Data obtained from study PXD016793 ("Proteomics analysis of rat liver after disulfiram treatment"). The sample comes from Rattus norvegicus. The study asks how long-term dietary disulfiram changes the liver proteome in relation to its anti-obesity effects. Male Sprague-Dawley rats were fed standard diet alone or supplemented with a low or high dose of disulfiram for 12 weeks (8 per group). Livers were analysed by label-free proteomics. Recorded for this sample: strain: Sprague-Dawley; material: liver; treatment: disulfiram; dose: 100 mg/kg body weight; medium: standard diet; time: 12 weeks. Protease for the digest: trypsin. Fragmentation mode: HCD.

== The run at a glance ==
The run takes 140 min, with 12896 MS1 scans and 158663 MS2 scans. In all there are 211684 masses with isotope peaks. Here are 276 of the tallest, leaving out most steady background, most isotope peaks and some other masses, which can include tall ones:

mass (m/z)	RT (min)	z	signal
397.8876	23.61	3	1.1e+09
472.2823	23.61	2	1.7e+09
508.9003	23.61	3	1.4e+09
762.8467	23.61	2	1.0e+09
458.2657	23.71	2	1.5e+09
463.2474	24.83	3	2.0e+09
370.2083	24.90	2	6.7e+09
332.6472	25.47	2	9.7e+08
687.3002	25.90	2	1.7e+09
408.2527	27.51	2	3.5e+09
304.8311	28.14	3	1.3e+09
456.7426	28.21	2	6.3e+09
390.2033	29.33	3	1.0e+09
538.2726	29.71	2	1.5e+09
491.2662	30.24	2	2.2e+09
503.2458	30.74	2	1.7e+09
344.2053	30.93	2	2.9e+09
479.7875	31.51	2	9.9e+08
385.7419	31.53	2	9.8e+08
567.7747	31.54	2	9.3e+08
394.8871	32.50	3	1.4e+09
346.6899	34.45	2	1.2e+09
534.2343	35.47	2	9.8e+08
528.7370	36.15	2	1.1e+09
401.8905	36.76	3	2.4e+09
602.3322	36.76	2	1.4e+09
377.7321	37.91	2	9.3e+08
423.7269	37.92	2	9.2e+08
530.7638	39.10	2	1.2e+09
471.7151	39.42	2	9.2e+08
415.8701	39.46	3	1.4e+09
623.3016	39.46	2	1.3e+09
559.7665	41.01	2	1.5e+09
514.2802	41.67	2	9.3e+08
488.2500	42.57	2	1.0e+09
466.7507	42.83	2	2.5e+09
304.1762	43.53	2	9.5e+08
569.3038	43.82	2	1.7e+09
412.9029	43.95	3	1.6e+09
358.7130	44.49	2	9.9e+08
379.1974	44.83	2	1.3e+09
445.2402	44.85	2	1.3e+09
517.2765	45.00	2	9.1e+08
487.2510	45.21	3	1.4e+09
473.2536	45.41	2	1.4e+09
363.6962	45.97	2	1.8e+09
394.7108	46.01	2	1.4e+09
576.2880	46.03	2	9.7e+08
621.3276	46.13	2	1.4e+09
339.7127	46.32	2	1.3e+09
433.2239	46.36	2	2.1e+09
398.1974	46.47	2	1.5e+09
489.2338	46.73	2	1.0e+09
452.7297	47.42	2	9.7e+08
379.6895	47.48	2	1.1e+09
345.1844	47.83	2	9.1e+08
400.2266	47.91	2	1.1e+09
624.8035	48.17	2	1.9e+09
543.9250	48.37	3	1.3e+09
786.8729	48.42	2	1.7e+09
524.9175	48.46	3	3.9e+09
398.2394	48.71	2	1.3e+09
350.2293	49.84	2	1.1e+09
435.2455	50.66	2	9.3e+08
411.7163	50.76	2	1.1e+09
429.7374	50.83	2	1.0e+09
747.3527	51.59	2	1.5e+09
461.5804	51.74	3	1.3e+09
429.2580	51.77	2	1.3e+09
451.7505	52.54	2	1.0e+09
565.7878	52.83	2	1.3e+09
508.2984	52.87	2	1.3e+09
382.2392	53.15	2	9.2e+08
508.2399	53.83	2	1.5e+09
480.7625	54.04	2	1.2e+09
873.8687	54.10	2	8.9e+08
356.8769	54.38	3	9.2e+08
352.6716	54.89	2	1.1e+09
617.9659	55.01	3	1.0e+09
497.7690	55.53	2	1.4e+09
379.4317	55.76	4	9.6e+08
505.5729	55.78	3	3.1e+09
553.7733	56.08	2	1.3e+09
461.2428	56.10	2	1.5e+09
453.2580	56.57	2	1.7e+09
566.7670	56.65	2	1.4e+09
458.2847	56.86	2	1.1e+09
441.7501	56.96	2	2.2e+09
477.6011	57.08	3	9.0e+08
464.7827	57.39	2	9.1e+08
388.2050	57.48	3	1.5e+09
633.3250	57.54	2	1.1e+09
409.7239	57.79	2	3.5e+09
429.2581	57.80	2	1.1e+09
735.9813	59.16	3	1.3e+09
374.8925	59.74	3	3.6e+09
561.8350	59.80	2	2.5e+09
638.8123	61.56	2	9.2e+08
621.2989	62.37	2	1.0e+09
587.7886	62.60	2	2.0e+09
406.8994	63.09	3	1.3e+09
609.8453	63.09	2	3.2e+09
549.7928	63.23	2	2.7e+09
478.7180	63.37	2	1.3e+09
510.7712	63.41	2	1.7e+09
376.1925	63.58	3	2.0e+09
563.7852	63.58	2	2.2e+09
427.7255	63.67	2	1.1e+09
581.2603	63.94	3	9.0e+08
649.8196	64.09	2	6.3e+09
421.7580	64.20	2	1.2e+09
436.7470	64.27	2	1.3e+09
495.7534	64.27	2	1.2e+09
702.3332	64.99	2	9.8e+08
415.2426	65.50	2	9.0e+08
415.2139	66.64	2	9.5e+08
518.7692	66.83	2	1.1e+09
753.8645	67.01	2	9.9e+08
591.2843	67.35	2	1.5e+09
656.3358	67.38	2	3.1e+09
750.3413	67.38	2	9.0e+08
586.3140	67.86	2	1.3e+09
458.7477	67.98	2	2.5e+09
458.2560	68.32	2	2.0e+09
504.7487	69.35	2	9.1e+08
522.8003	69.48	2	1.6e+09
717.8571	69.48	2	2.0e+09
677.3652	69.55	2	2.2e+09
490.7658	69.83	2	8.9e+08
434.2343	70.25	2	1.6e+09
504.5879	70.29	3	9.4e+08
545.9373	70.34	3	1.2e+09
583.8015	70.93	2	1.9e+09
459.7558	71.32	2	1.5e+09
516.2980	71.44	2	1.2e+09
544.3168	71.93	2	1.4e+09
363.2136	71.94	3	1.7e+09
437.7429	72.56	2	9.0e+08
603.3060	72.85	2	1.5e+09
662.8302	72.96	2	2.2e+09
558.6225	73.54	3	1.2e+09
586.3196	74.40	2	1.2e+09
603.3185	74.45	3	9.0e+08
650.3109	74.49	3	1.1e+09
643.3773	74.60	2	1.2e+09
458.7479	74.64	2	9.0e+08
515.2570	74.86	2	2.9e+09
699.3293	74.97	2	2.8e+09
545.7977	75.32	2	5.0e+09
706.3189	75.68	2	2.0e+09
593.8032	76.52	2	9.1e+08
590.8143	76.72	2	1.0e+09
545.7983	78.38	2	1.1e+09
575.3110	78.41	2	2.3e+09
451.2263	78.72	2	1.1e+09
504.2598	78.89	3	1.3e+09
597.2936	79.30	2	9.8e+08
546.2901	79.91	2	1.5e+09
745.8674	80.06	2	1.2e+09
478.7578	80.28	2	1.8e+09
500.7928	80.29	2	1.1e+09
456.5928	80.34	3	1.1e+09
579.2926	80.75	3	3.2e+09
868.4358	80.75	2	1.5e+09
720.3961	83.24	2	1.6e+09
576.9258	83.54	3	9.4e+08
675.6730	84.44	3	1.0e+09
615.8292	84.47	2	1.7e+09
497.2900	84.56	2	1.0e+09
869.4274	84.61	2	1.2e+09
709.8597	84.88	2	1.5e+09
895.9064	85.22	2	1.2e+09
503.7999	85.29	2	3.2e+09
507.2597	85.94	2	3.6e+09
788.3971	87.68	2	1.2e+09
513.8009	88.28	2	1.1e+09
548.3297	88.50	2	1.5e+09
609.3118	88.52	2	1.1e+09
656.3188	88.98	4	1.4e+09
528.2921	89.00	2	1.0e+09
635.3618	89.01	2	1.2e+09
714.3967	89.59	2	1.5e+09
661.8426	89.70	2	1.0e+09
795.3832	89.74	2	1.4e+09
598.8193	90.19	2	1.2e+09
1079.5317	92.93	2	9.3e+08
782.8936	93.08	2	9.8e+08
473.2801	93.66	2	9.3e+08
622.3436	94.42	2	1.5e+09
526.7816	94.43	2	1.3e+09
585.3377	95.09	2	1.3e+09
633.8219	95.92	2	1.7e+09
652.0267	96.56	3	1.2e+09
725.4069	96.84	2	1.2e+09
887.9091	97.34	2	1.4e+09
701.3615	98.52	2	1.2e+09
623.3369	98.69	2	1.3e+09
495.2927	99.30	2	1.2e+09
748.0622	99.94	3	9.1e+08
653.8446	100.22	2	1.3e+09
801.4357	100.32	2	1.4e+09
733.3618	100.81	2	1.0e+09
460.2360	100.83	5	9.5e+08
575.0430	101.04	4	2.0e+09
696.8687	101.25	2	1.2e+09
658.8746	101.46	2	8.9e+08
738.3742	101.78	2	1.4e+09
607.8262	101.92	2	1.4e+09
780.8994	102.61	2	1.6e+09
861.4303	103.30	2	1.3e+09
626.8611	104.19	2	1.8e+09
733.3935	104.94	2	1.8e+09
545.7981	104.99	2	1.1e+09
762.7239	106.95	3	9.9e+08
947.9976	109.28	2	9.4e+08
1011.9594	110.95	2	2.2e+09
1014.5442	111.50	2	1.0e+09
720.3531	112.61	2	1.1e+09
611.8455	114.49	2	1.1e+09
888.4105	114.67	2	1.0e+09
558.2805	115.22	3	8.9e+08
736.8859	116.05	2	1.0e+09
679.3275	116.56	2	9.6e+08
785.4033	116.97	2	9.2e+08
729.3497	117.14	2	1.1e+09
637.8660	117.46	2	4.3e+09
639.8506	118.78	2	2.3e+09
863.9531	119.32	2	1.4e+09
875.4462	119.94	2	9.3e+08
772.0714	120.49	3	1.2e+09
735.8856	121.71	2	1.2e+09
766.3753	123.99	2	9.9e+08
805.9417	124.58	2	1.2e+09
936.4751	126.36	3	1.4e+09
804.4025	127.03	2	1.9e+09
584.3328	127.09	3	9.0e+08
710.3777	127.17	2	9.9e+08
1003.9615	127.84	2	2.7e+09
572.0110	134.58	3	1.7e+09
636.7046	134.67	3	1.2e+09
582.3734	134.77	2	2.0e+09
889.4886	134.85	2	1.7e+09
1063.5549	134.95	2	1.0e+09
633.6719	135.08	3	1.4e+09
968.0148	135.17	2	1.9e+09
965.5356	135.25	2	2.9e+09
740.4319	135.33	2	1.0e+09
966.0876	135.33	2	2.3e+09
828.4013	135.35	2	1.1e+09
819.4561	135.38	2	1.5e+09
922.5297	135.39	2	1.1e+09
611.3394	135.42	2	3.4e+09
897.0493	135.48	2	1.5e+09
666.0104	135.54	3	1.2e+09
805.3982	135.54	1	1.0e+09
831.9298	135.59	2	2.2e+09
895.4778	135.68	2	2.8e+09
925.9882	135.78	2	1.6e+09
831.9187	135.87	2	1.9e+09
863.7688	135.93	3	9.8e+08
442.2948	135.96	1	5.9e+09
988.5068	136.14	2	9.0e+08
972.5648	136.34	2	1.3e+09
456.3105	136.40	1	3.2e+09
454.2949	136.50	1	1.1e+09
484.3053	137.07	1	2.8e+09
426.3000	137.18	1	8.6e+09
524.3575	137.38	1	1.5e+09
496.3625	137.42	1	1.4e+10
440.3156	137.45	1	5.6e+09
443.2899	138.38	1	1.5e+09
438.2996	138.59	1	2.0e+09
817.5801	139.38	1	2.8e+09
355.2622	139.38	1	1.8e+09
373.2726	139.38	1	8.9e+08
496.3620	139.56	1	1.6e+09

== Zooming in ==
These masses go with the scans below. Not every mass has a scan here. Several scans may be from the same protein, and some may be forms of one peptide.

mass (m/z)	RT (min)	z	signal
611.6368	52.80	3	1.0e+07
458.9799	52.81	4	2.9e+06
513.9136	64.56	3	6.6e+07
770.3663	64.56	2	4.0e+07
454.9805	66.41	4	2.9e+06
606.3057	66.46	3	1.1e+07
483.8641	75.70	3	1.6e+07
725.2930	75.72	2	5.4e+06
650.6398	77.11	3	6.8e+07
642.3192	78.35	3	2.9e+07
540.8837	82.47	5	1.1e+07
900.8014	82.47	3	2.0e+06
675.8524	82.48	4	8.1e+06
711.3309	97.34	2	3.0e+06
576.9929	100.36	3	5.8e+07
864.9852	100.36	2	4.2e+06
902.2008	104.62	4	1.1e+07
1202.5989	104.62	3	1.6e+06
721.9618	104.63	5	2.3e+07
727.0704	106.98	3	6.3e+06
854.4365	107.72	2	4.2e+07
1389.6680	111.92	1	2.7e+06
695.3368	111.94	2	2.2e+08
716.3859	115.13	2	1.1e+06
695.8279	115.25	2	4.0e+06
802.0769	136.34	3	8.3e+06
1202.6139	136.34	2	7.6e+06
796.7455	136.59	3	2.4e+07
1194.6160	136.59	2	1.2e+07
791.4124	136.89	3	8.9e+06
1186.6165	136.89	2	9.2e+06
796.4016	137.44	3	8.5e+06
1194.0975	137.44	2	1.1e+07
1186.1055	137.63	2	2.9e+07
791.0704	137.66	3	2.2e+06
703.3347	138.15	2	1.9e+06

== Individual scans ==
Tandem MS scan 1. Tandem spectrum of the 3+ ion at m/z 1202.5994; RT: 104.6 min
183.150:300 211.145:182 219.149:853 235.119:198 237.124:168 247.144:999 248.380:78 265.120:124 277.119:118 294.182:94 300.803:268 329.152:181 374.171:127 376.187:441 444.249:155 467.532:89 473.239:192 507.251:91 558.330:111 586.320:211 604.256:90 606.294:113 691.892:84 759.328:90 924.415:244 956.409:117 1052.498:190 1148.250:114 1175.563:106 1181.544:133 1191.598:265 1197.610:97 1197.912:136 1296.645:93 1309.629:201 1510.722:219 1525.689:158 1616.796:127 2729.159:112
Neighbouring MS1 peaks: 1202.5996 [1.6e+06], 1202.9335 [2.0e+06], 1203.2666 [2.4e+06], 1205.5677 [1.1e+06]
Fragment ions:
329.152 y2 +YF
924.415 y7
1052.498 y8 +K
1181.544 y9 +E
1309.629 y10 +K
1525.689 y12 +TD
1510.722 y25++
247.144 b2 +VF
376.187 b3 +E
473.239 b4 +P
586.320 b5 +L
1191.598 b10
219.149 a2
558.330 a5
235.119 internal PH
277.119 internal FE
374.171 internal FEP
606.294 internal PHENK
Top candidate: VFEPLPHENKPLTLSSYQTDKEKHDELTYF
ID confidence: 0.90
Source protein: Cystatin-B (Cstb, P01041)

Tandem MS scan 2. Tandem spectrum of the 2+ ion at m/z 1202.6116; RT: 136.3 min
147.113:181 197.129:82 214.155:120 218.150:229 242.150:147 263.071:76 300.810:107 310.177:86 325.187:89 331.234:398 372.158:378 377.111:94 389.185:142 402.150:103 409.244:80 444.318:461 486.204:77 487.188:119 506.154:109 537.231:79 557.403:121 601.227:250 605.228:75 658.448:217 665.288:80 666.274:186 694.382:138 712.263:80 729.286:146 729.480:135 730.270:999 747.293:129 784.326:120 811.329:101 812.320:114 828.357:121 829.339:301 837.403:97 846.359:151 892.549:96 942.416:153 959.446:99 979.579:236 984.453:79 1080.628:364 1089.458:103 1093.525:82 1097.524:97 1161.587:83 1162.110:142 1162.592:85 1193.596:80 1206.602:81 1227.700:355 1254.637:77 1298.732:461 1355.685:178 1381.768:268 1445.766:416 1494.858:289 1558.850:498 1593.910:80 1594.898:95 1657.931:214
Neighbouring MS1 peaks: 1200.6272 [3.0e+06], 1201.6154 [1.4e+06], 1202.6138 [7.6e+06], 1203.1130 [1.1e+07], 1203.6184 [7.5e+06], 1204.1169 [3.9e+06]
Fragment ions:
147.113 y1 +K
218.150 y2 +A
331.234 y3 +L
444.318 y4 +I
557.403 y5 +I
658.448 y6 +T
729.480 y7 +A
892.549 y8 +Y
979.579 y9 +S
1080.628 y10 +T
1227.700 y11 +F
1298.732 y12 +A
1445.766 y13 +M(ox)
1558.850 y14 +L
1657.931 y15 +V
242.150 b2 +QL
389.185 b3 +M(ox)
747.293 b6 +DNE
846.359 b7 +V
959.446 b8 +L
1381.768 y13-CH4SO
1494.858 y14-CH4SO
325.187 b3-CH4SO
372.158 b3-NH3
486.204 b4-H2O
487.188 b4-NH3
601.227 b5-NH3
729.286 b6-H2O
730.270 b6-NH3
828.357 b7-H2O
829.339 b7-NH3
942.416 b8-NH3
1089.458 b9-NH3
214.155 a2
1193.596 precursor-H2O++
263.071 internal M(ox)D
377.111 internal M(ox)DN
506.154 internal M(ox)DNE
Top candidate: QLM(ox)DNEVLM(ox)AFTSYATIILAK
ID confidence: 0.99
Source protein: Microsomal glutathione S-transferase 1 (Mgst1, P08011)

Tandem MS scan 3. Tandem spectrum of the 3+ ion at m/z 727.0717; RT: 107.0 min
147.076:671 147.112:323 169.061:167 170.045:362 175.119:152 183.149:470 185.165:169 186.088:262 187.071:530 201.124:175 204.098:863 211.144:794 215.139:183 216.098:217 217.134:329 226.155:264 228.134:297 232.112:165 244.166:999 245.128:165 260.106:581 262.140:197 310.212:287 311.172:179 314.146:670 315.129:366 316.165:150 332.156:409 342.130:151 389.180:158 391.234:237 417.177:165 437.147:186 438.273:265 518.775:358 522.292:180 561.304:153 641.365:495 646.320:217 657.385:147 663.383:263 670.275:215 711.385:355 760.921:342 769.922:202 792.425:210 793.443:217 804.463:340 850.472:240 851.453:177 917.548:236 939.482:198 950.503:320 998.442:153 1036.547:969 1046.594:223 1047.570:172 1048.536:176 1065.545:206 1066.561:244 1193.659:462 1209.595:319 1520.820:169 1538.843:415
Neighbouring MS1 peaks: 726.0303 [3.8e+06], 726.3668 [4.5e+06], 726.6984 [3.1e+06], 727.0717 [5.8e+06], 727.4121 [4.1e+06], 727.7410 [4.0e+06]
Fragment ions:
147.076 y1 +Q
204.098 y2 +G
332.156 y3 +Q
641.365 y6 +PLV
226.155 b2 +KP
1538.843 b15
769.922 b15++
186.088 y2-H2O
187.071 y2-NH3
314.146 y3-H2O
315.129 y3-NH3
711.385 b14-H2O++
1520.820 b15-H2O
760.921 b15-H2O++
310.212 internal VPL
438.273 internal PLVQ
Top candidate: KPAPDKTTIDLTASVPLVQGQ
ID confidence: 0.90
Source protein: Pyridoxal phosphate homeostasis protein (Plpbp, A0ABK0LN13)
Further peaks fit a co-eluting peptide: VC(cam)FELFADKVPK, 2+, precursor 726.88. Ions: y1 147.112, y2 244.166, b2 260.106, y7 804.463, y8 917.548, y9 1046.594, y10 1193.659, b10 1209.595

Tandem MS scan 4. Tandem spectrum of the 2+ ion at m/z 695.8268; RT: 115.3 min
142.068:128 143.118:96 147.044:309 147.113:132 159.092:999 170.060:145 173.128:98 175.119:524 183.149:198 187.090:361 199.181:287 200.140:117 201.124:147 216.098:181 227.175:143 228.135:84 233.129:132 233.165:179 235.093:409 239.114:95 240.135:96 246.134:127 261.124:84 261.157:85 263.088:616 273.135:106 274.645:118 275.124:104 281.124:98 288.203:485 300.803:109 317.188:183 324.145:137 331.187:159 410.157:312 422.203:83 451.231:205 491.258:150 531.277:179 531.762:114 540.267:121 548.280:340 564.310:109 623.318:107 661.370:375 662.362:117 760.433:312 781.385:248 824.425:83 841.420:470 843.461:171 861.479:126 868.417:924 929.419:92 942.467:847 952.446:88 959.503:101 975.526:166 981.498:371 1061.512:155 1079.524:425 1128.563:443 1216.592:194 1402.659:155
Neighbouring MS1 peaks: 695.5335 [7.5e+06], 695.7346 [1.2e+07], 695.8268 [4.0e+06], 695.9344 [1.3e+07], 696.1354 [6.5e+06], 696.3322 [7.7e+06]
Fragment ions:
175.119 y1 +R
451.231 y3 +FQ(deam)
623.318 y5 +TA
781.385 y7 +SA
868.417 y8 +S
981.498 y9 +L
491.258 y9++
1128.563 y10 +F
263.088 b2 +MM
410.157 b3 +F
235.093 a2
Top candidate: MMFLSSATAFQ(deam)R
ID confidence: 0.98
Source protein: Microsomal glutathione S-transferase 1 (Mgst1, P08011)

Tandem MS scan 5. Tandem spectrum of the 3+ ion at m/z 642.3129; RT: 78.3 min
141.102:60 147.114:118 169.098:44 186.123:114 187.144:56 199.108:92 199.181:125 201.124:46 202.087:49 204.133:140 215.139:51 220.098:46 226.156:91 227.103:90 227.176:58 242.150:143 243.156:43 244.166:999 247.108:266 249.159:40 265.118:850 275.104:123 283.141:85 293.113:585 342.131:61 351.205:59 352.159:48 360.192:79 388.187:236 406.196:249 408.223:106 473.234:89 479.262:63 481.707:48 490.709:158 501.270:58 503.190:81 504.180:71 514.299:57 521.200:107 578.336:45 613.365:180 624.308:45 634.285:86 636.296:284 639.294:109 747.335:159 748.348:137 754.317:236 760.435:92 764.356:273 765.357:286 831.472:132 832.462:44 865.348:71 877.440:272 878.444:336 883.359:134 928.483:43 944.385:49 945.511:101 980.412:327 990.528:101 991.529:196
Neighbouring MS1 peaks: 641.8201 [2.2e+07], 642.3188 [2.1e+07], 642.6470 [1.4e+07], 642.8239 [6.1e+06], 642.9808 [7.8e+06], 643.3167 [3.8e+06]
Fragment ions:
147.114 y1 +K
204.133 y2 +G
351.205 y3 +F
408.223 y4 +G
479.262 y5 +A
639.294 y6 +C(cam)
754.317 y7 +D
883.359 y8 +E
980.412 y9 +P
490.709 y9++
215.139 b2 +LT
514.299 b4 +NK(cam)
613.365 b5 +V
760.435 b6 +F
831.472 b7 +A
945.511 b8 +N
186.123 y2-H2O
865.348 y8-H2O
481.707 y9-H2O++
928.483 b8-NH3
187.144 a2
283.141 internal ANP
342.131 internal PED
Top candidate: LTNK(cam)VFANPEDC(cam)AGFGK
ID confidence: 0.65
Next best: (cam)-LTNKVFANPEDC(cam)AGFGK (0.05); something unlisted (0.30)
The doubt is over which residue is modified.
Source protein: Microsomal glutathione S-transferase 1 (Mgst1, P08011), if the peptide is right

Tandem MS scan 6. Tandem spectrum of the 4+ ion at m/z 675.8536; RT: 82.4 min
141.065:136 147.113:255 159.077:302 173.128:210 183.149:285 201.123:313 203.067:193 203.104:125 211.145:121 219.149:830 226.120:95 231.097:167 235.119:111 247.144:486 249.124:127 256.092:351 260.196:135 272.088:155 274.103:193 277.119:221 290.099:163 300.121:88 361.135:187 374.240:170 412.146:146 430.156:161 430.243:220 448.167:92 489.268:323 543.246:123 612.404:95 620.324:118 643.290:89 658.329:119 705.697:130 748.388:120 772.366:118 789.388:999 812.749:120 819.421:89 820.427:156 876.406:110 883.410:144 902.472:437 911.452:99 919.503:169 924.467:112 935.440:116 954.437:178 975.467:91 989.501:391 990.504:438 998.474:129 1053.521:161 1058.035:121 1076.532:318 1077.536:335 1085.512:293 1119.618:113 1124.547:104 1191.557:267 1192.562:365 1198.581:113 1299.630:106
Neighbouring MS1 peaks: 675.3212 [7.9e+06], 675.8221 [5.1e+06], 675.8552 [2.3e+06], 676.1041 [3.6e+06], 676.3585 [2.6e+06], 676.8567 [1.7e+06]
Compared with scan 1, the neutral mass is about 905.39 Da lighter. The peaks in common include that scan's b2. Moved by the same mass, divided by the ion's charge: that scan's y8 to 147.113 (y1 here), y25++ to 1058.035 (y18++ here).
Fragment ions:
147.113 y1 +K
620.324 y5
748.388 y6 +Q
911.452 y7 +Y
998.474 y8 +S
1085.512 y9 +S
1198.581 y10 +L
1299.630 y11 +T
1058.035 y18++
705.697 y18+++
247.144 b2 +VF
820.427 b7
219.149 a2
Top candidate: VFEPLPHENKPLTLSSYQTDKEK
ID confidence: 0.99
Source protein: Cystatin-B (Cstb, P01041)

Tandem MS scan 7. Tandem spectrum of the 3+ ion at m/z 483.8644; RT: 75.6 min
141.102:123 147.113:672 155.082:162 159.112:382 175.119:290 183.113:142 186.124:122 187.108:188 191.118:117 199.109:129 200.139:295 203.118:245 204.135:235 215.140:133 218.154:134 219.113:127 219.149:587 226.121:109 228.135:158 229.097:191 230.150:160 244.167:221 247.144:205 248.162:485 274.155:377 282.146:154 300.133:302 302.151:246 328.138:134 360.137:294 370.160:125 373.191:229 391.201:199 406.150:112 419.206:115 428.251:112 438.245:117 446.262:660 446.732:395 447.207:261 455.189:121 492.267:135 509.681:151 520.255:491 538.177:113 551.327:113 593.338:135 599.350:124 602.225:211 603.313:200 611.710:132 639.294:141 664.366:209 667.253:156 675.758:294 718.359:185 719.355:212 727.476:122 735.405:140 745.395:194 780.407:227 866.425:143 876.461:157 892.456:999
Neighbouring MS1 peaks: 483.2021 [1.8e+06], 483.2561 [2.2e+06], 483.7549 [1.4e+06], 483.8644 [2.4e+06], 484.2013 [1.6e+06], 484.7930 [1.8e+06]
Fragment ions:
147.113 y1 +K
204.135 y2 +G
639.294 y6
509.681 y9++ +PE(ca)D
602.225 y11++ +AN
675.758 y12++ +F
247.144 b2 +VF
186.124 y2-H2O
187.108 y2-NH3
391.201 y4-NH3
667.253 y12-NH3++
219.149 a2
Top candidate: VFANPEDC(cam)AGFGK and a calcium ion in place of two protons (+37.947 Da), position not fixed by the fragments
ID confidence: 0.90
Source protein: Microsomal glutathione S-transferase 1 (Mgst1, P08011)

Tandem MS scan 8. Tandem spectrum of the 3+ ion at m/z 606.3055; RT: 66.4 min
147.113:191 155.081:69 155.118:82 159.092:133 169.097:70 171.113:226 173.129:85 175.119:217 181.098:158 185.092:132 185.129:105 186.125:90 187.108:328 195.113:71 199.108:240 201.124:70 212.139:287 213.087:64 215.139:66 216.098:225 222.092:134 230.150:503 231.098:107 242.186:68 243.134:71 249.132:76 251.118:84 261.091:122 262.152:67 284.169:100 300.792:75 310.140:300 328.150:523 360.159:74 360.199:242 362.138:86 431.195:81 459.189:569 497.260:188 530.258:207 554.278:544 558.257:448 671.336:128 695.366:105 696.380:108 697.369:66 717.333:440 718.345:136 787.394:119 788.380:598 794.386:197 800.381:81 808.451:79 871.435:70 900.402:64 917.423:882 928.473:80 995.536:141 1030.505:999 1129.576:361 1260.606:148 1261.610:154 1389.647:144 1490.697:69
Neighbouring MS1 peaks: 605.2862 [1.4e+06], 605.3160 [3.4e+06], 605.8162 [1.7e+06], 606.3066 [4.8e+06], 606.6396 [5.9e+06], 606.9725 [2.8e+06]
Fragment ions:
175.119 y1 +R
360.199 y3 +GQ
497.260 y4 +H
249.132 y4++
554.278 y5 +G
717.333 y6 +Y
788.380 y7 +A
917.423 y8 +E
1030.505 y9 +I
1129.576 y10 +V
1260.606 y11 +M
1389.647 y12 +E
1490.697 y13 +T
794.386 y14++ +P
230.150 b2 +TK
787.394 b7
900.402 y8-NH3
212.139 b2-H2O
171.113 internal PT-CO
181.098 internal PT-H2O
199.108 internal PT
213.087 internal TE-H2O
215.139 internal IE-CO
231.098 internal TE
243.134 internal IE
261.091 internal EM
310.140 internal PTE-H2O
328.150 internal PTE
360.159 internal EMV
362.138 internal TEM
459.189 internal PTEM
558.257 internal PTEMV
1261.610 y11 iso1
Top candidate: TKPTEMVIEAYGHGQR
ID confidence: 0.99
Source protein: Pyridoxal phosphate homeostasis protein (Plpbp, A0ABK0LN13)

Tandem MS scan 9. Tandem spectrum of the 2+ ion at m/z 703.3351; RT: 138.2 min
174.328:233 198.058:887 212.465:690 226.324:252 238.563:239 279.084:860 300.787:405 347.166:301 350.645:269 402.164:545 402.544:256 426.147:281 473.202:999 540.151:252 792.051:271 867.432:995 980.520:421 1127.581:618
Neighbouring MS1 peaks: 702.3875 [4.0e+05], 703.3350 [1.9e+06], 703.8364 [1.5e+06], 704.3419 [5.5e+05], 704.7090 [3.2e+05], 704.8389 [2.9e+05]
Fragment ions:
867.432 y8
980.520 y9 +L
1127.581 y10 +F
279.084 b2 +MM(ox)
426.147 b3 +F
Top candidate: MM(ox)FLSSATAFQR
ID confidence: 0.45
Next best: M(ox)MFLSSATAFQR (0.45)
The doubt is over which residue is modified.
Source protein: Microsomal glutathione S-transferase 1 (Mgst1, P08011)

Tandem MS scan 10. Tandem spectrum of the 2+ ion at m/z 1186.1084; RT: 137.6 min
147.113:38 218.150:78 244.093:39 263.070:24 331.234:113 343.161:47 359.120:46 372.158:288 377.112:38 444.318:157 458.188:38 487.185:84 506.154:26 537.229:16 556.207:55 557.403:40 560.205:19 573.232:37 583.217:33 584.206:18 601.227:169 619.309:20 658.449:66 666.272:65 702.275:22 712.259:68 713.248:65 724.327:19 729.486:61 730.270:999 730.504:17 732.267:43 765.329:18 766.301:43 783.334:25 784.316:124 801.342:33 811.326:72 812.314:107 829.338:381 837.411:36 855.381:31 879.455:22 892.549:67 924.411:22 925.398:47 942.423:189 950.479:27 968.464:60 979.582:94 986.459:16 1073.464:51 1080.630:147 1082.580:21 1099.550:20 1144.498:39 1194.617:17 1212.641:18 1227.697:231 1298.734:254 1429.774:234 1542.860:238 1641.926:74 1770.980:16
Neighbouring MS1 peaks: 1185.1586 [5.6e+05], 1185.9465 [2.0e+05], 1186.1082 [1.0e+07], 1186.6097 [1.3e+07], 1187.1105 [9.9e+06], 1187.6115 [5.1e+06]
Compared with scan 2, this peptide measures about 33.01 Da lighter. Recurring here: scan 2's y5, y6, y7, y8, y9, y10, y11 and y12.
Fragment ions:
147.113 y1 +K
218.150 y2 +A
331.234 y3 +L
444.318 y4 +I
557.403 y5 +I
658.449 y6 +T
729.486 y7 +A
892.549 y8 +Y
979.582 y9 +S
1080.630 y10 +T
1227.697 y11 +F
1298.734 y12 +A
1429.774 y13 +M
1542.860 y14 +L
1641.926 y15 +V
1770.980 y16 +E
372.158 b3 +(pyro)-QLM(ox)
487.185 b4 +D
601.227 b5 +N
730.270 b6 +E
829.338 b7 +V
942.423 b8 +L
1073.464 b9 +M
1144.498 b10 +A
537.229 b5-CH4SO
583.217 b5-H2O
584.206 b5-NH3
666.272 b6-CH4SO
712.259 b6-H2O
713.248 b6-NH3
811.326 b7-H2O
812.314 b7-NH3
924.411 b8-H2O
925.398 b8-NH3
573.232 a5
702.275 a6
801.342 a7
244.093 internal NE
263.070 internal M(ox)D
343.161 internal NEV
359.120 internal DNE
377.112 internal M(ox)DN
458.188 internal DNEV
506.154 internal M(ox)DNE
Top candidate: (pyro)-QLM(ox)DNEVLMAFTSYATIILAK
ID confidence: 0.90
Source protein: Microsomal glutathione S-transferase 1 (Mgst1, P08011)

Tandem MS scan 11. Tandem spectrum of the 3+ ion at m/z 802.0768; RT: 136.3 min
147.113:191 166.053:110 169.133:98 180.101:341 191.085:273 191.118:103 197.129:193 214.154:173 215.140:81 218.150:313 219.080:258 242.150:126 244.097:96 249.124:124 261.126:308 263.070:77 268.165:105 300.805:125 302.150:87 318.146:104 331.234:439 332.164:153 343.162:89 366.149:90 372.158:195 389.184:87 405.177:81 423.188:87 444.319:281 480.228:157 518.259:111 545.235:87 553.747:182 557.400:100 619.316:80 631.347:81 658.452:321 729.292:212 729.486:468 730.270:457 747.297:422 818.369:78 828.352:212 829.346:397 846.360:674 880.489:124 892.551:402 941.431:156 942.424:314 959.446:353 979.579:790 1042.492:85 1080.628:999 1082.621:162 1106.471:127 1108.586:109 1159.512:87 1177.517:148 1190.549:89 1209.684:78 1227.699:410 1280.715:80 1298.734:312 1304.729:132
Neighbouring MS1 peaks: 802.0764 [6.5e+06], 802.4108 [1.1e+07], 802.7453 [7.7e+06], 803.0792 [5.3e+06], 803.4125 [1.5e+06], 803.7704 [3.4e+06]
Same neutral mass as scan 2, at another charge and at about the same time. Recurring here: that scan's y5, y6, y7, y8, y9, y10, y11 and y12.
Fragment ions:
147.113 y1 +K
218.150 y2 +A
331.234 y3 +L
444.319 y4 +I
557.400 y5 +I
658.452 y6 +T
729.486 y7 +A
892.551 y8 +Y
979.579 y9 +S
1080.628 y10 +T
1227.699 y11 +F
1298.734 y12 +A
242.150 b2 +QL
389.184 b3 +M(ox)
747.297 b6 +DNE
846.360 b7 +V
959.446 b8 +L
1106.471 b9 +M(ox)
1177.517 b10 +A
1209.684 y11-H2O
1280.715 y12-H2O
372.158 b3-NH3
729.292 b6-H2O
730.270 b6-NH3
828.352 b7-H2O
829.346 b7-NH3
941.431 b8-H2O
942.424 b8-NH3
1042.492 b9-CH4SO
1159.512 b10-H2O
214.154 a2
818.369 a7
191.085 internal M(ox)A-CO
197.129 internal TI-H2O
215.140 internal TI
219.080 internal M(ox)A
249.124 internal FT
261.126 internal LM(ox)
263.070 internal M(ox)D
332.164 internal LM(ox)A
343.162 internal NEV
366.149 internal M(ox)AF
423.188 internal TSYA
Top candidate: QLM(ox)DNEVLM(ox)AFTSYATIILAK
ID confidence: 0.99
Source protein: Microsomal glutathione S-transferase 1 (Mgst1, P08011)

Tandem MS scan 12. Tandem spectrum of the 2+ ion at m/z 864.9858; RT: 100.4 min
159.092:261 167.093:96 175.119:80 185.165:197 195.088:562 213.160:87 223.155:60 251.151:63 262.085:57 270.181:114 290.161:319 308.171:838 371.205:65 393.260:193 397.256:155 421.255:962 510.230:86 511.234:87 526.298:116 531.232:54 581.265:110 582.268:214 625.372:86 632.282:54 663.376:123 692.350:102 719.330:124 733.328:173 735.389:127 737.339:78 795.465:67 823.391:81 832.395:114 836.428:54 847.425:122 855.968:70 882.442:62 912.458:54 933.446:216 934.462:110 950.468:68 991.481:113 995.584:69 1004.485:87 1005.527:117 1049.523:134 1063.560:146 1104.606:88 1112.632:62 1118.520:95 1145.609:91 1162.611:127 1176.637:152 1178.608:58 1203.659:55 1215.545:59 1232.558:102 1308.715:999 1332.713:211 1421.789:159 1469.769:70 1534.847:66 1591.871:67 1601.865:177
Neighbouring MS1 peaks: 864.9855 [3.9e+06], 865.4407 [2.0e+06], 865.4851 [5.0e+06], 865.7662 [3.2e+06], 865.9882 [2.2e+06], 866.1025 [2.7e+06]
Fragment ions:
397.256 y3 +HIK
526.298 y4 +E
625.372 y5 +V
795.465 y7 +AV
995.584 y9 +TV
1308.715 y12 +PSE
1421.789 y13 +L
195.088 b2 +HG
308.171 b3 +L
421.255 b4 +L
1005.527 b10
1104.606 b11 +V
1203.659 b12 +V
1332.713 b13 +E
1469.769 b14 +H
735.389 b14++
290.161 b3-H2O
167.093 a2
393.260 a4
855.968 precursor-H2O++
223.155 internal HI-CO
251.151 internal HI
Top candidate: HGLLPSETVAVVEHIK
ID confidence: 0.99
Source protein: Pyridoxal phosphate homeostasis protein (Plpbp, A0ABK0LN13)
Further peaks fit a co-eluting peptide: IVGAPM(ox)HDLLLWNNATVTTC(cam)HSK, 3+, precursor 865.43. Ions: b2 213.160, b3 270.181, y3 371.205, y4 531.232, y5 632.282, y6 733.328, y7 832.395, y8 933.446, y9 1004.485, b10 1063.560, y10 1118.520, b11 1176.637, y11 1232.558

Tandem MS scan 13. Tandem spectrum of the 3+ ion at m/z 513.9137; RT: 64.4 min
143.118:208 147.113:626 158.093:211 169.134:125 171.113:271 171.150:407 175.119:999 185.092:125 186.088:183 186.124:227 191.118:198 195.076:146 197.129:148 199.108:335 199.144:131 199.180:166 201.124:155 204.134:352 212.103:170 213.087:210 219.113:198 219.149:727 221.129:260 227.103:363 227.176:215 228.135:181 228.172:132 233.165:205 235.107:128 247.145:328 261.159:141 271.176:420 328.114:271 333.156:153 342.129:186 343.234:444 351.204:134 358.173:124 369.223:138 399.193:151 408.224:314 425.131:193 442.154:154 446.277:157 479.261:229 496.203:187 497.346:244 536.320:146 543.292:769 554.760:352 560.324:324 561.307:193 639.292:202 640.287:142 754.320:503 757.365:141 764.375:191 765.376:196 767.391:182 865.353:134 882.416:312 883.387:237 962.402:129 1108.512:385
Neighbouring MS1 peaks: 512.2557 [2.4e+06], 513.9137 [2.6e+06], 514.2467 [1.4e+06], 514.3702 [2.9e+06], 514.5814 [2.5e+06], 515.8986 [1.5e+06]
Compared with scan 7, the neutral mass is about 90.15 Da heavier. Recurring here: that scan's y1, y2 and y6.
Fragment ions:
147.113 y1 +K
204.134 y2 +G
351.204 y3 +F
408.224 y4 +G
479.261 y5 +A
639.292 y6 +C(cam)
754.320 y7 +D
228.172 b2 +KV
446.277 b4 +FA
560.324 b5 +N
186.124 y2-H2O
865.353 y8-H2O
962.402 y9-H2O
543.292 b5-NH3
333.156 internal FAN
342.129 internal PED
Top candidate: KVFANPEDC(cam)AGFGK
ID confidence: 0.99
Source protein: Microsomal glutathione S-transferase 1 (Mgst1, P08011)

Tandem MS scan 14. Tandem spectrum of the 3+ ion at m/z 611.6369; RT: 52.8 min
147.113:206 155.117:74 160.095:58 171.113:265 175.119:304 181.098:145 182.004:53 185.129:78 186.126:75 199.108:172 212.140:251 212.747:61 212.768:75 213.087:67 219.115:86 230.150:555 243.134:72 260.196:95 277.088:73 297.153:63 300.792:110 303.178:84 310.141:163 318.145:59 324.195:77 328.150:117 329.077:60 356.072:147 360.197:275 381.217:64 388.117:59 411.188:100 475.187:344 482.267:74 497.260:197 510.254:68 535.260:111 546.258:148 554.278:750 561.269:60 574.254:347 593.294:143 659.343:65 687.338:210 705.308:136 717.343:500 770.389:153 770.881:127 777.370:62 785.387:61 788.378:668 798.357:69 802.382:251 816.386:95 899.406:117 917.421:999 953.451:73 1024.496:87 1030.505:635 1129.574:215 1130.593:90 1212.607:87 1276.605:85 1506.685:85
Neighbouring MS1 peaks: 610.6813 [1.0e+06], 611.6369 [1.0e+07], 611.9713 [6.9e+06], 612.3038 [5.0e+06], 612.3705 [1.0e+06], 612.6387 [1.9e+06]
Compared with scan 8, this peptide measures about 15.99 Da heavier. The peaks in common include that scan's y3, y4, y5, y6, y7, y8, y9 and y10. Shifted by that mass, divided by the ion's charge: that scan's y11 to 1276.605, y13 to 1506.685, y14++ to 802.382.
Fragment ions:
175.119 y1 +R
303.178 y2 +Q
360.197 y3 +G
497.260 y4 +H
554.278 y5 +G
717.343 y6 +Y
788.378 y7 +A
917.421 y8 +E
1030.505 y9 +I
1129.574 y10 +V
1276.605 y11 +M(ox)
1506.685 y13 +TE
802.382 y14++ +P
230.150 b2 +TK
899.406 y8-H2O
1212.607 y11-CH4SO
212.140 b2-H2O
785.387 b7-H2O
171.113 internal PT-CO
181.098 internal PT-H2O
199.108 internal PT
243.134 internal IE
310.141 internal PTE-H2O
328.150 internal PTE
475.187 internal PTEM(ox)
574.254 internal PTEM(ox)V
687.338 internal PTEM(ox)VI
Top candidate: TKPTEM(ox)VIEAYGHGQR
ID confidence: 0.99
Source protein: Pyridoxal phosphate homeostasis protein (Plpbp, A0ABK0LN13)

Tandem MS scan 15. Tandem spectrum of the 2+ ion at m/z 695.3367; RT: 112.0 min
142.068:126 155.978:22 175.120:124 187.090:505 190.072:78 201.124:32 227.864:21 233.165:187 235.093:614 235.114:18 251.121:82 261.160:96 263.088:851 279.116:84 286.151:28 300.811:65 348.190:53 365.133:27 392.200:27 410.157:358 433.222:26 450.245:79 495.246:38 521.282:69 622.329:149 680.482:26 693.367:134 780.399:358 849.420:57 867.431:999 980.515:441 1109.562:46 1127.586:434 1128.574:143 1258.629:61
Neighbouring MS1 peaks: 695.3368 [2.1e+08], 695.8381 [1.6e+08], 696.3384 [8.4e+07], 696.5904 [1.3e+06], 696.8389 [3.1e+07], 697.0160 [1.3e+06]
Against scan 4, the neutral mass is about 0.98 Da lighter. Recurring here: that scan's b2, b3 and y1. Moved by the same mass: that scan's y3 to 450.245, y5 to 622.329, y7 to 780.399, y8 to 867.431, y9 to 980.515.
Fragment ions:
175.120 y1 +R
450.245 y3 +FQ
521.282 y4 +A
622.329 y5 +T
693.367 y6 +A
780.399 y7 +S
867.431 y8 +S
980.515 y9 +L
1127.586 y10 +F
1258.629 y11 +M
263.088 b2 +MM
410.157 b3 +F
286.151 y2-NH3
433.222 y3-NH3
849.420 y8-H2O
1109.562 y10-H2O
235.093 a2
201.124 internal LS
233.165 internal FL-CO
251.121 internal MF-CO
261.160 internal FL
279.116 internal MF
348.190 internal FLS
392.200 internal MFL
Top candidate: MMFLSSATAFQR
ID confidence: 0.99
Source protein: Microsomal glutathione S-transferase 1 (Mgst1, P08011)

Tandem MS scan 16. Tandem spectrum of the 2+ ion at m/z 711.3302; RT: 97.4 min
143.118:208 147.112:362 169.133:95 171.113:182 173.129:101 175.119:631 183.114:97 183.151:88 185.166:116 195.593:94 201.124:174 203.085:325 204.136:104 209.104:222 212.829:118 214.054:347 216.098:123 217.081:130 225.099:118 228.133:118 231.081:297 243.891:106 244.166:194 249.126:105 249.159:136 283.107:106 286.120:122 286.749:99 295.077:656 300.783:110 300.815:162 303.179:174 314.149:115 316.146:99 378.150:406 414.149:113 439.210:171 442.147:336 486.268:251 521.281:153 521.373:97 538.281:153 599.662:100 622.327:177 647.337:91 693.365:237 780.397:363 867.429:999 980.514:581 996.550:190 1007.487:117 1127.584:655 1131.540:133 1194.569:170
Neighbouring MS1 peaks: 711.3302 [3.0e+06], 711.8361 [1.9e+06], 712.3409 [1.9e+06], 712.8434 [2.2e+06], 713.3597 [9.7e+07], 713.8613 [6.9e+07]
Compared with scan 15, this peptide measures about 31.99 Da heavier. Shared peaks include that scan's y1, y4, y5, y6, y7, y8, y9 and y10. Moved by the same mass: that scan's b2 to 295.077, b3 to 442.147.
Fragment ions:
175.119 y1 +R
303.179 y2 +Q
521.281 y4 +AF
622.327 y5 +T
693.365 y6 +A
780.397 y7 +S
867.429 y8 +S
980.514 y9 +L
1127.584 y10 +F
295.077 b2 +M(ox)M(ox)
442.147 b3 +F
231.081 b2-CH4SO
378.150 b3-CH4SO
414.149 a3
173.129 internal LS-CO
183.114 internal LS-H2O
201.124 internal LS
Top candidate: M(ox)M(ox)FLSSATAFQR
ID confidence: 0.99
Source protein: Microsomal glutathione S-transferase 1 (Mgst1, P08011)

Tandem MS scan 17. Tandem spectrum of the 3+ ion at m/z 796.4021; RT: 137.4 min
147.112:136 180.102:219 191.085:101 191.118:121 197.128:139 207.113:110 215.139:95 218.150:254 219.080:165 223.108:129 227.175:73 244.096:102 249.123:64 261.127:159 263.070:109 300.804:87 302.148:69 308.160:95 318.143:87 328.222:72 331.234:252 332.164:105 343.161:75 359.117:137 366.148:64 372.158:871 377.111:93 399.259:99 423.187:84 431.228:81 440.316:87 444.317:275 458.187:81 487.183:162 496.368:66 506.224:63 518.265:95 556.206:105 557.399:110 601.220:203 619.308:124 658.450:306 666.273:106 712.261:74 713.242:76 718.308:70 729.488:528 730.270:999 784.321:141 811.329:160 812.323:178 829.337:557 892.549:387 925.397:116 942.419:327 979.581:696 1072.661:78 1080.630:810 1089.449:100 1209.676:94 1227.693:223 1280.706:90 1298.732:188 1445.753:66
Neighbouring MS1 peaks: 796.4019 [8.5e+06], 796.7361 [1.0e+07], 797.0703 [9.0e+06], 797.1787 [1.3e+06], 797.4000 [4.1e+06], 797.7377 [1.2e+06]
Relative to scan 10, this peptide measures about 15.98 Da heavier. Recurring here: that scan's y5, y6, y7, y8, y9, y10, y11 and y12. Shifted by that mass: that scan's b9 to 1089.449, y13 to 1445.753.
Fragment ions:
147.112 y1 +K
218.150 y2 +A
331.234 y3 +L
444.317 y4 +I
557.399 y5 +I
658.450 y6 +T
729.488 y7 +A
892.549 y8 +Y
979.581 y9 +S
1080.630 y10 +T
1227.693 y11 +F
1298.732 y12 +A
1445.753 y13 +M(ox)
372.158 b3 +(pyro)-QLM(ox)
487.183 b4 +D
601.220 b5 +N
730.270 b6 +E
829.337 b7 +V
942.419 b8 +L
1089.449 b9 +M(ox)
1209.676 y11-H2O
1280.706 y12-H2O
207.113 b2-H2O
308.160 b3-CH4SO
423.187 b4-CH4SO
666.273 b6-CH4SO
712.261 b6-H2O
713.242 b6-NH3
811.329 b7-H2O
925.397 b8-NH3
197.128 a2
191.085 internal M(ox)A-CO
215.139 internal TI
219.080 internal M(ox)A
227.175 internal II
249.123 internal FT
261.127 internal LM(ox)
263.070 internal M(ox)D
328.222 internal TII
332.164 internal LM(ox)A
343.161 internal NEV
359.117 internal DNE
366.148 internal M(ox)AF
377.111 internal M(ox)DN
399.259 internal ATII
458.187 internal DNEV
Top candidate: (pyro)-QLM(ox)DNEVLM(ox)AFTSYATIILAK
ID confidence: 0.99
Source protein: Microsomal glutathione S-transferase 1 (Mgst1, P08011)

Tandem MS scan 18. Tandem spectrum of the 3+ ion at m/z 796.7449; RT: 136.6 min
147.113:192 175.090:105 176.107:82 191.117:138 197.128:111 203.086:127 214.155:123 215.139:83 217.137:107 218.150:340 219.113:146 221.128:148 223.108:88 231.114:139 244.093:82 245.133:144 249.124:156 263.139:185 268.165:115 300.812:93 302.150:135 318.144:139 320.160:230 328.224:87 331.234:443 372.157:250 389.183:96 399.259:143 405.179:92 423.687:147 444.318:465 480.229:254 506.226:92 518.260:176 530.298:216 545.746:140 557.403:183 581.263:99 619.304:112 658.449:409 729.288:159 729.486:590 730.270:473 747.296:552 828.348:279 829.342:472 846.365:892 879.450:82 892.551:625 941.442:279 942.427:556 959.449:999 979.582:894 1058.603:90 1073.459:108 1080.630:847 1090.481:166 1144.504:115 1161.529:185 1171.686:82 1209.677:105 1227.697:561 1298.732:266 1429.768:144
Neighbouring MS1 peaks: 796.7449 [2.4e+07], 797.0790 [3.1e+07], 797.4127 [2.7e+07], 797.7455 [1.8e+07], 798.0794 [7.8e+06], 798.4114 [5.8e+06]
Against scan 11, the neutral mass is about 16.00 Da lighter. Recurring here: scan 11's y5, y6, y7, y8, y9, y10, y11 and y12. Moved by the same mass: scan 11's b9 to 1090.481, b10 to 1161.529.
Fragment ions:
147.113 y1 +K
218.150 y2 +A
331.234 y3 +L
444.318 y4 +I
557.403 y5 +I
658.449 y6 +T
729.486 y7 +A
892.551 y8 +Y
979.582 y9 +S
1080.630 y10 +T
1227.697 y11 +F
1298.732 y12 +A
1429.768 y13 +M
389.183 b3 +QLM(ox)
747.296 b6 +DNE
846.365 b7 +V
959.449 b8 +L
1090.481 b9 +M
1161.529 b10 +A
1209.677 y11-H2O
372.157 b3-NH3
729.288 b6-H2O
730.270 b6-NH3
828.348 b7-H2O
829.342 b7-NH3
941.442 b8-H2O
942.427 b8-NH3
1073.459 b9-NH3
1144.504 b10-NH3
214.155 a2
175.090 internal MA-CO
191.117 internal AF-CO
197.128 internal TI-H2O
203.086 internal MA
215.139 internal TI
217.137 internal LM-CO
219.113 internal AF
221.128 internal FT-CO
231.114 internal FT-H2O
244.093 internal NE
245.133 internal LM
249.124 internal FT
302.150 internal AFT-H2O
320.160 internal AFT
328.224 internal TII
399.259 internal ATII
Top candidate: QLM(ox)DNEVLMAFTSYATIILAK
ID confidence: 0.99
Source protein: Microsomal glutathione S-transferase 1 (Mgst1, P08011)

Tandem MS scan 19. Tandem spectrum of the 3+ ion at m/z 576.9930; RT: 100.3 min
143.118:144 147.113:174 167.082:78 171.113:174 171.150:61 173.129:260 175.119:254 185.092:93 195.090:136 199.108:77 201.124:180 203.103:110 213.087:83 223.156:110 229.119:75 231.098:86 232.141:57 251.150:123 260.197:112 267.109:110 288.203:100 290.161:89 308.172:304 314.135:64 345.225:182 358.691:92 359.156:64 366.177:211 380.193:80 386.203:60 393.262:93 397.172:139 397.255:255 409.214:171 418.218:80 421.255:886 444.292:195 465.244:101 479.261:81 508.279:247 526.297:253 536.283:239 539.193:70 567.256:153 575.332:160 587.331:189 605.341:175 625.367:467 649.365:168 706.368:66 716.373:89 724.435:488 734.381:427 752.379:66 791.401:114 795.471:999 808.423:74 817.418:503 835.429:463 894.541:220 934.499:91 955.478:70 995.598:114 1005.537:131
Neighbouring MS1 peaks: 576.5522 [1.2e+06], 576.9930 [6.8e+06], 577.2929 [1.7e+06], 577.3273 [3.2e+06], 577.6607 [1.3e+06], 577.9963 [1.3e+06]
Same neutral mass as scan 12, in a different charge state and at about the same time. Shared peaks include that scan's b2, b3, b4, b10, y3, y4, y5 and y7.
Fragment ions:
147.113 y1 +K
260.197 y2 +I
397.255 y3 +H
526.297 y4 +E
625.367 y5 +V
724.435 y6 +V
795.471 y7 +A
894.541 y8 +V
195.090 b2 +HG
308.172 b3 +L
421.255 b4 +L
605.341 b6 +PS
734.381 b7 +E
835.429 b8 +T
418.218 b8++
934.499 b9 +V
1005.537 b10 +A
290.161 b3-H2O
587.331 b6-H2O
716.373 b7-H2O
358.691 b7-H2O++
817.418 b8-H2O
409.214 b8-H2O++
393.262 a4
143.118 internal GL-CO
167.082 internal PS-H2O
171.113 internal GL
173.129 internal TV-CO
185.092 internal PS
201.124 internal TV
203.103 internal ET-CO
213.087 internal ET-H2O
223.156 internal HI-CO
229.119 internal VE
231.098 internal ET
251.150 internal HI
267.109 internal EH
314.135 internal PSE
366.177 internal VEH
380.193 internal EHI
465.244 internal VVEH
479.261 internal VEHI
Top candidate: HGLLPSETVAVVEHIK
ID confidence: 0.99
Source protein: Pyridoxal phosphate homeostasis protein (Plpbp, A0ABK0LN13)

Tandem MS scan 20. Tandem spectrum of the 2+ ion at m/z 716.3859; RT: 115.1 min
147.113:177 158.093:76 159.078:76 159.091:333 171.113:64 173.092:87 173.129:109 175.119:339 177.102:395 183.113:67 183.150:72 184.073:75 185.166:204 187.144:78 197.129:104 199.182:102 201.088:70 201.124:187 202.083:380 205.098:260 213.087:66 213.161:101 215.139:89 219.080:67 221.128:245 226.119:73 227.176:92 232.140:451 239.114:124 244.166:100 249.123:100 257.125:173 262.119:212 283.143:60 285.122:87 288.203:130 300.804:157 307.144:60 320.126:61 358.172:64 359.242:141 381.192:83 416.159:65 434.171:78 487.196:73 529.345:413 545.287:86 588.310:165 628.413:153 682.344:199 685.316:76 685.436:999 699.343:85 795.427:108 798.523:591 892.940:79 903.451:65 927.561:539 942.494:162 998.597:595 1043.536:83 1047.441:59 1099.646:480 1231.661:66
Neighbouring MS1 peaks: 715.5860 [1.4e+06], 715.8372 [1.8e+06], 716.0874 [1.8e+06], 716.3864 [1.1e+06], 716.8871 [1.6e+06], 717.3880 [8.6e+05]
Fragment ions:
175.119 y1 +R
288.203 y2 +L
359.242 y3 +A
529.345 y5 +GL
628.413 y6 +V
685.436 y7 +G
798.523 y8 +L
927.561 y9 +E
998.597 y10 +A
1099.646 y11 +T
202.083 b3 +GGS
434.171 b5 +MT
158.093 y1-NH3
184.073 b3-H2O
416.159 b5-H2O
487.196 b6-H2O
171.113 internal LG
173.092 internal TA
201.088 internal AE
219.080 internal SM
320.126 internal SMT
Top candidate: GGSMTAELGVGLALR
ID confidence: 0.99
Source protein: Pyridoxal phosphate homeostasis protein (Plpbp, A0ABK0LN13)

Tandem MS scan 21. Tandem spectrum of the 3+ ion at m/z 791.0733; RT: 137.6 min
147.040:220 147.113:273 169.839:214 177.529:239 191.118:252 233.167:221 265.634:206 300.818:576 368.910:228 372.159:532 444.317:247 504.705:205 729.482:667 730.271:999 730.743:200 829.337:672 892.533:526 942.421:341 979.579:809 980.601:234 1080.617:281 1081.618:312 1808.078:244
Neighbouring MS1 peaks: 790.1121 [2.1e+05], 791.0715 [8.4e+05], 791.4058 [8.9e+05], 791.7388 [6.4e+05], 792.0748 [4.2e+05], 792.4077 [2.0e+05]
Same neutral mass as scan 10, in a different charge state and at about the same time. Recurring here: that scan's b7, b8, y1, y4, y7, y8, y9 and y10.
Fragment ions:
147.113 y1 +K
444.317 y4 +ILA
729.482 y7 +ATI
892.533 y8 +Y
979.579 y9 +S
1080.617 y10 +T
372.159 b3 +(pyro)-QLM(ox)
730.271 b6 +DNE
829.337 b7 +V
942.421 b8 +L
1081.618 y10 iso1
Top candidate: (pyro)-QLM(ox)DNEVLMAFTSYATIILAK
ID confidence: 0.99
Source protein: Microsomal glutathione S-transferase 1 (Mgst1, P08011)

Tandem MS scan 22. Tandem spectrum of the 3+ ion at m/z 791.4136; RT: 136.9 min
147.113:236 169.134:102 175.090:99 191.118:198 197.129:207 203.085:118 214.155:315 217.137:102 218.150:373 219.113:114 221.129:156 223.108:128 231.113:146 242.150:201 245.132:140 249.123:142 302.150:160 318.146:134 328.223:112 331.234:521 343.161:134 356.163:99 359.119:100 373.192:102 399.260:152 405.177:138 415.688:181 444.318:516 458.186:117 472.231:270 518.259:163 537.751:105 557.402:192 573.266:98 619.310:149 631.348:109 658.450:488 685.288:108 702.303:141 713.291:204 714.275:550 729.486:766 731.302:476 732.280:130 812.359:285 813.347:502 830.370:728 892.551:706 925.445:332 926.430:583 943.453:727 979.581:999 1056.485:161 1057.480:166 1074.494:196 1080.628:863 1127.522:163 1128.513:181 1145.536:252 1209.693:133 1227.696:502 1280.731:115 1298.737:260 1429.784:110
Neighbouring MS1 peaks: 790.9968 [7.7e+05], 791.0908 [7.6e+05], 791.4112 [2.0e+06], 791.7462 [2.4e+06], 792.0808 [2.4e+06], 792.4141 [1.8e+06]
Relative to scan 18, this peptide measures about 15.99 Da lighter. Shared peaks include that scan's y6, y7, y8, y9, y10, y11, y12 and y13. Moved by the same mass: scan 18's b3 to 373.192, b6 to 731.302, b7 to 830.370, b8 to 943.453, b9 to 1074.494.
Fragment ions:
147.113 y1 +K
218.150 y2 +A
331.234 y3 +L
444.318 y4 +I
557.402 y5 +I
658.450 y6 +T
729.486 y7 +A
892.551 y8 +Y
979.581 y9 +S
1080.628 y10 +T
1227.696 y11 +F
1298.737 y12 +A
1429.784 y13 +M
242.150 b2 +QL
373.192 b3 +M
731.302 b6 +DNE
830.370 b7 +V
943.453 b8 +L
1074.494 b9 +M
1145.536 b10 +A
1209.693 y11-H2O
1280.731 y12-H2O
356.163 b3-NH3
713.291 b6-H2O
714.275 b6-NH3
812.359 b7-H2O
813.347 b7-NH3
925.445 b8-H2O
926.430 b8-NH3
1056.485 b9-H2O
1127.522 b10-H2O
1128.513 b10-NH3
214.155 a2
175.090 internal MA-CO
191.118 internal AF-CO
203.085 internal MA
217.137 internal LM-CO
219.113 internal AF
221.129 internal FT-CO
231.113 internal FT-H2O
245.132 internal LM
249.123 internal FT
328.223 internal TII
343.161 internal NEV
359.119 internal DNE
399.260 internal ATII
458.186 internal DNEV
1057.480 b9-H2O iso1
Top candidate: QLMDNEVLMAFTSYATIILAK
ID confidence: 0.99
Source protein: Microsomal glutathione S-transferase 1 (Mgst1, P08011)

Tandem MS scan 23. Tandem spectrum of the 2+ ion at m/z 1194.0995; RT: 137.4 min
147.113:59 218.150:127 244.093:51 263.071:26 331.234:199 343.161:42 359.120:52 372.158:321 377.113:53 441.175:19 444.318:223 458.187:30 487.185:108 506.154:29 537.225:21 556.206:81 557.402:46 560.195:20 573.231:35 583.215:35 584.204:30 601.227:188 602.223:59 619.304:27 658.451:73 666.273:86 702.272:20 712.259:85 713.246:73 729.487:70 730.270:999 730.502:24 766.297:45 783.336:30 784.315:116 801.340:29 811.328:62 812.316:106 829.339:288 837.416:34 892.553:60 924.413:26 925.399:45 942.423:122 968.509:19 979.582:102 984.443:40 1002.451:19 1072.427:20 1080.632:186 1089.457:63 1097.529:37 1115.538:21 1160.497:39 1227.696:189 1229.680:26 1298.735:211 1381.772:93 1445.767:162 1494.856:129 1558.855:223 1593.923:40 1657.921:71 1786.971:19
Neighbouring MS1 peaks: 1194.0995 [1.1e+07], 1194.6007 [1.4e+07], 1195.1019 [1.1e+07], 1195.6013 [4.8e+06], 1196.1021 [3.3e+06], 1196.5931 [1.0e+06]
The same neutral mass as scan 17, at another charge and at about the same time. The peaks in common include that scan's y6, y7, y8, y9, y10, y11, y12 and y13.
Fragment ions:
147.113 y1 +K
218.150 y2 +A
331.234 y3 +L
444.318 y4 +I
557.402 y5 +I
658.451 y6 +T
729.487 y7 +A
892.553 y8 +Y
979.582 y9 +S
1080.632 y10 +T
1227.696 y11 +F
1298.735 y12 +A
1445.767 y13 +M(ox)
1558.855 y14 +L
1657.921 y15 +V
1786.971 y16 +E
372.158 b3 +(pyro)-QLM(ox)
487.185 b4 +D
601.227 b5 +N
730.270 b6 +E
829.339 b7 +V
942.423 b8 +L
1089.457 b9 +M(ox)
1160.497 b10 +A
1381.772 y13-CH4SO
1494.856 y14-CH4SO
1593.923 y15-CH4SO
583.215 b5-H2O
584.204 b5-NH3
666.273 b6-CH4SO
712.259 b6-H2O
713.246 b6-NH3
811.328 b7-H2O
812.316 b7-NH3
924.413 b8-H2O
925.399 b8-NH3
1072.427 b9-NH3
573.231 a5
702.272 a6
801.340 a7
244.093 internal NE
263.071 internal M(ox)D
343.161 internal NEV
359.120 internal DNE
377.113 internal M(ox)DN
458.187 internal DNEV
506.154 internal M(ox)DNE
Top candidate: (pyro)-QLM(ox)DNEVLM(ox)AFTSYATIILAK
ID confidence: 0.99
Source protein: Microsomal glutathione S-transferase 1 (Mgst1, P08011)

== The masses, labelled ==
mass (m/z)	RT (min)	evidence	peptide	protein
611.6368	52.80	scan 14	TKPTEM(ox)VIEAYGHGQR	Plpbp
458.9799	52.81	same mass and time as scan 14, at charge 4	TKPTEM(ox)VIEAYGHGQR	Plpbp
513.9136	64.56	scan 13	KVFANPEDC(cam)AGFGK	Mgst1
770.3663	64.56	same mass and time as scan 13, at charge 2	KVFANPEDC(cam)AGFGK	Mgst1
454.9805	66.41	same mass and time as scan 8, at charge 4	TKPTEMVIEAYGHGQR	Plpbp
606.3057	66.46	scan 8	TKPTEMVIEAYGHGQR	Plpbp
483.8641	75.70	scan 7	VFANPEDC(cam)AGFGK + a calcium ion in place of two protons (+37.947 Da) (site open)	Mgst1
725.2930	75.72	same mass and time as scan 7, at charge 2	VFANPEDC(cam)AGFGK + a calcium ion in place of two protons (+37.947 Da) (site open)	Mgst1
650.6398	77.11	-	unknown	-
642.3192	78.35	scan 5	LTNK(cam)VFANPEDC(cam)AGFGK (uncertain)	Mgst1, if the peptide is right
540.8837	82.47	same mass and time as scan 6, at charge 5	VFEPLPHENKPLTLSSYQTDKEK	Cstb
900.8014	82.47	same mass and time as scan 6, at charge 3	VFEPLPHENKPLTLSSYQTDKEK	Cstb
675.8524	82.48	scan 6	VFEPLPHENKPLTLSSYQTDKEK	Cstb
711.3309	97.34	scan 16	M(ox)M(ox)FLSSATAFQR	Mgst1
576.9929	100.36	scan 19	HGLLPSETVAVVEHIK	Plpbp
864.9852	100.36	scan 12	HGLLPSETVAVVEHIK	Plpbp
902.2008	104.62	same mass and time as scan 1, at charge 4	VFEPLPHENKPLTLSSYQTDKEKHDELTYF	Cstb
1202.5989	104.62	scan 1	VFEPLPHENKPLTLSSYQTDKEKHDELTYF	Cstb
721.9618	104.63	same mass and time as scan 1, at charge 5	VFEPLPHENKPLTLSSYQTDKEKHDELTYF	Cstb
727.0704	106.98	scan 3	KPAPDKTTIDLTASVPLVQGQ	Plpbp
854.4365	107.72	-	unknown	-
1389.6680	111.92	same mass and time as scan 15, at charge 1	MMFLSSATAFQR	Mgst1
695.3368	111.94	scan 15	MMFLSSATAFQR	Mgst1
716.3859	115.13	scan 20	GGSMTAELGVGLALR	Plpbp
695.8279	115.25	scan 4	MMFLSSATAFQ(deam)R	Mgst1
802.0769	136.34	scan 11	QLM(ox)DNEVLM(ox)AFTSYATIILAK	Mgst1
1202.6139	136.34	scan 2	QLM(ox)DNEVLM(ox)AFTSYATIILAK	Mgst1
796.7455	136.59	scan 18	QLM(ox)DNEVLMAFTSYATIILAK	Mgst1
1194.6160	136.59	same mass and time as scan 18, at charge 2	QLM(ox)DNEVLMAFTSYATIILAK	Mgst1
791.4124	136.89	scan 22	QLMDNEVLMAFTSYATIILAK	Mgst1
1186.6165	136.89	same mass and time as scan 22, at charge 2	QLMDNEVLMAFTSYATIILAK	Mgst1
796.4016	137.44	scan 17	(pyro)-QLM(ox)DNEVLM(ox)AFTSYATIILAK	Mgst1
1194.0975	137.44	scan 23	(pyro)-QLM(ox)DNEVLM(ox)AFTSYATIILAK	Mgst1
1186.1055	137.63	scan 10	(pyro)-QLM(ox)DNEVLMAFTSYATIILAK	Mgst1
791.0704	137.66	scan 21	(pyro)-QLM(ox)DNEVLMAFTSYATIILAK	Mgst1
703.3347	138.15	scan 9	MM(ox)FLSSATAFQR (site uncertain)	Mgst1

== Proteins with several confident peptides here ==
- Scans 1 and 6: 2 peptides of Cystatin-B (Cstb, P01041). These scans cover residues 69-98 of its 98 residues.
- Scans 2, 4, 7, 9, 10, 11, 13, 15, 16, 17, 18, 21, 22 and 23: 4 peptides of Microsomal glutathione S-transferase 1 (Mgst1, P08011). These scans cover residues 6-38 and 42-55 of its 155 residues. Scan 5 may belong here too.
- Scans 3, 8, 12, 14, 19 and 20: 4 peptides of Pyridoxal phosphate homeostasis protein (Plpbp, A0ABK0LN13). These scans cover residues 4-18, 48-63, 154-169 and 277-297 of its 297 residues.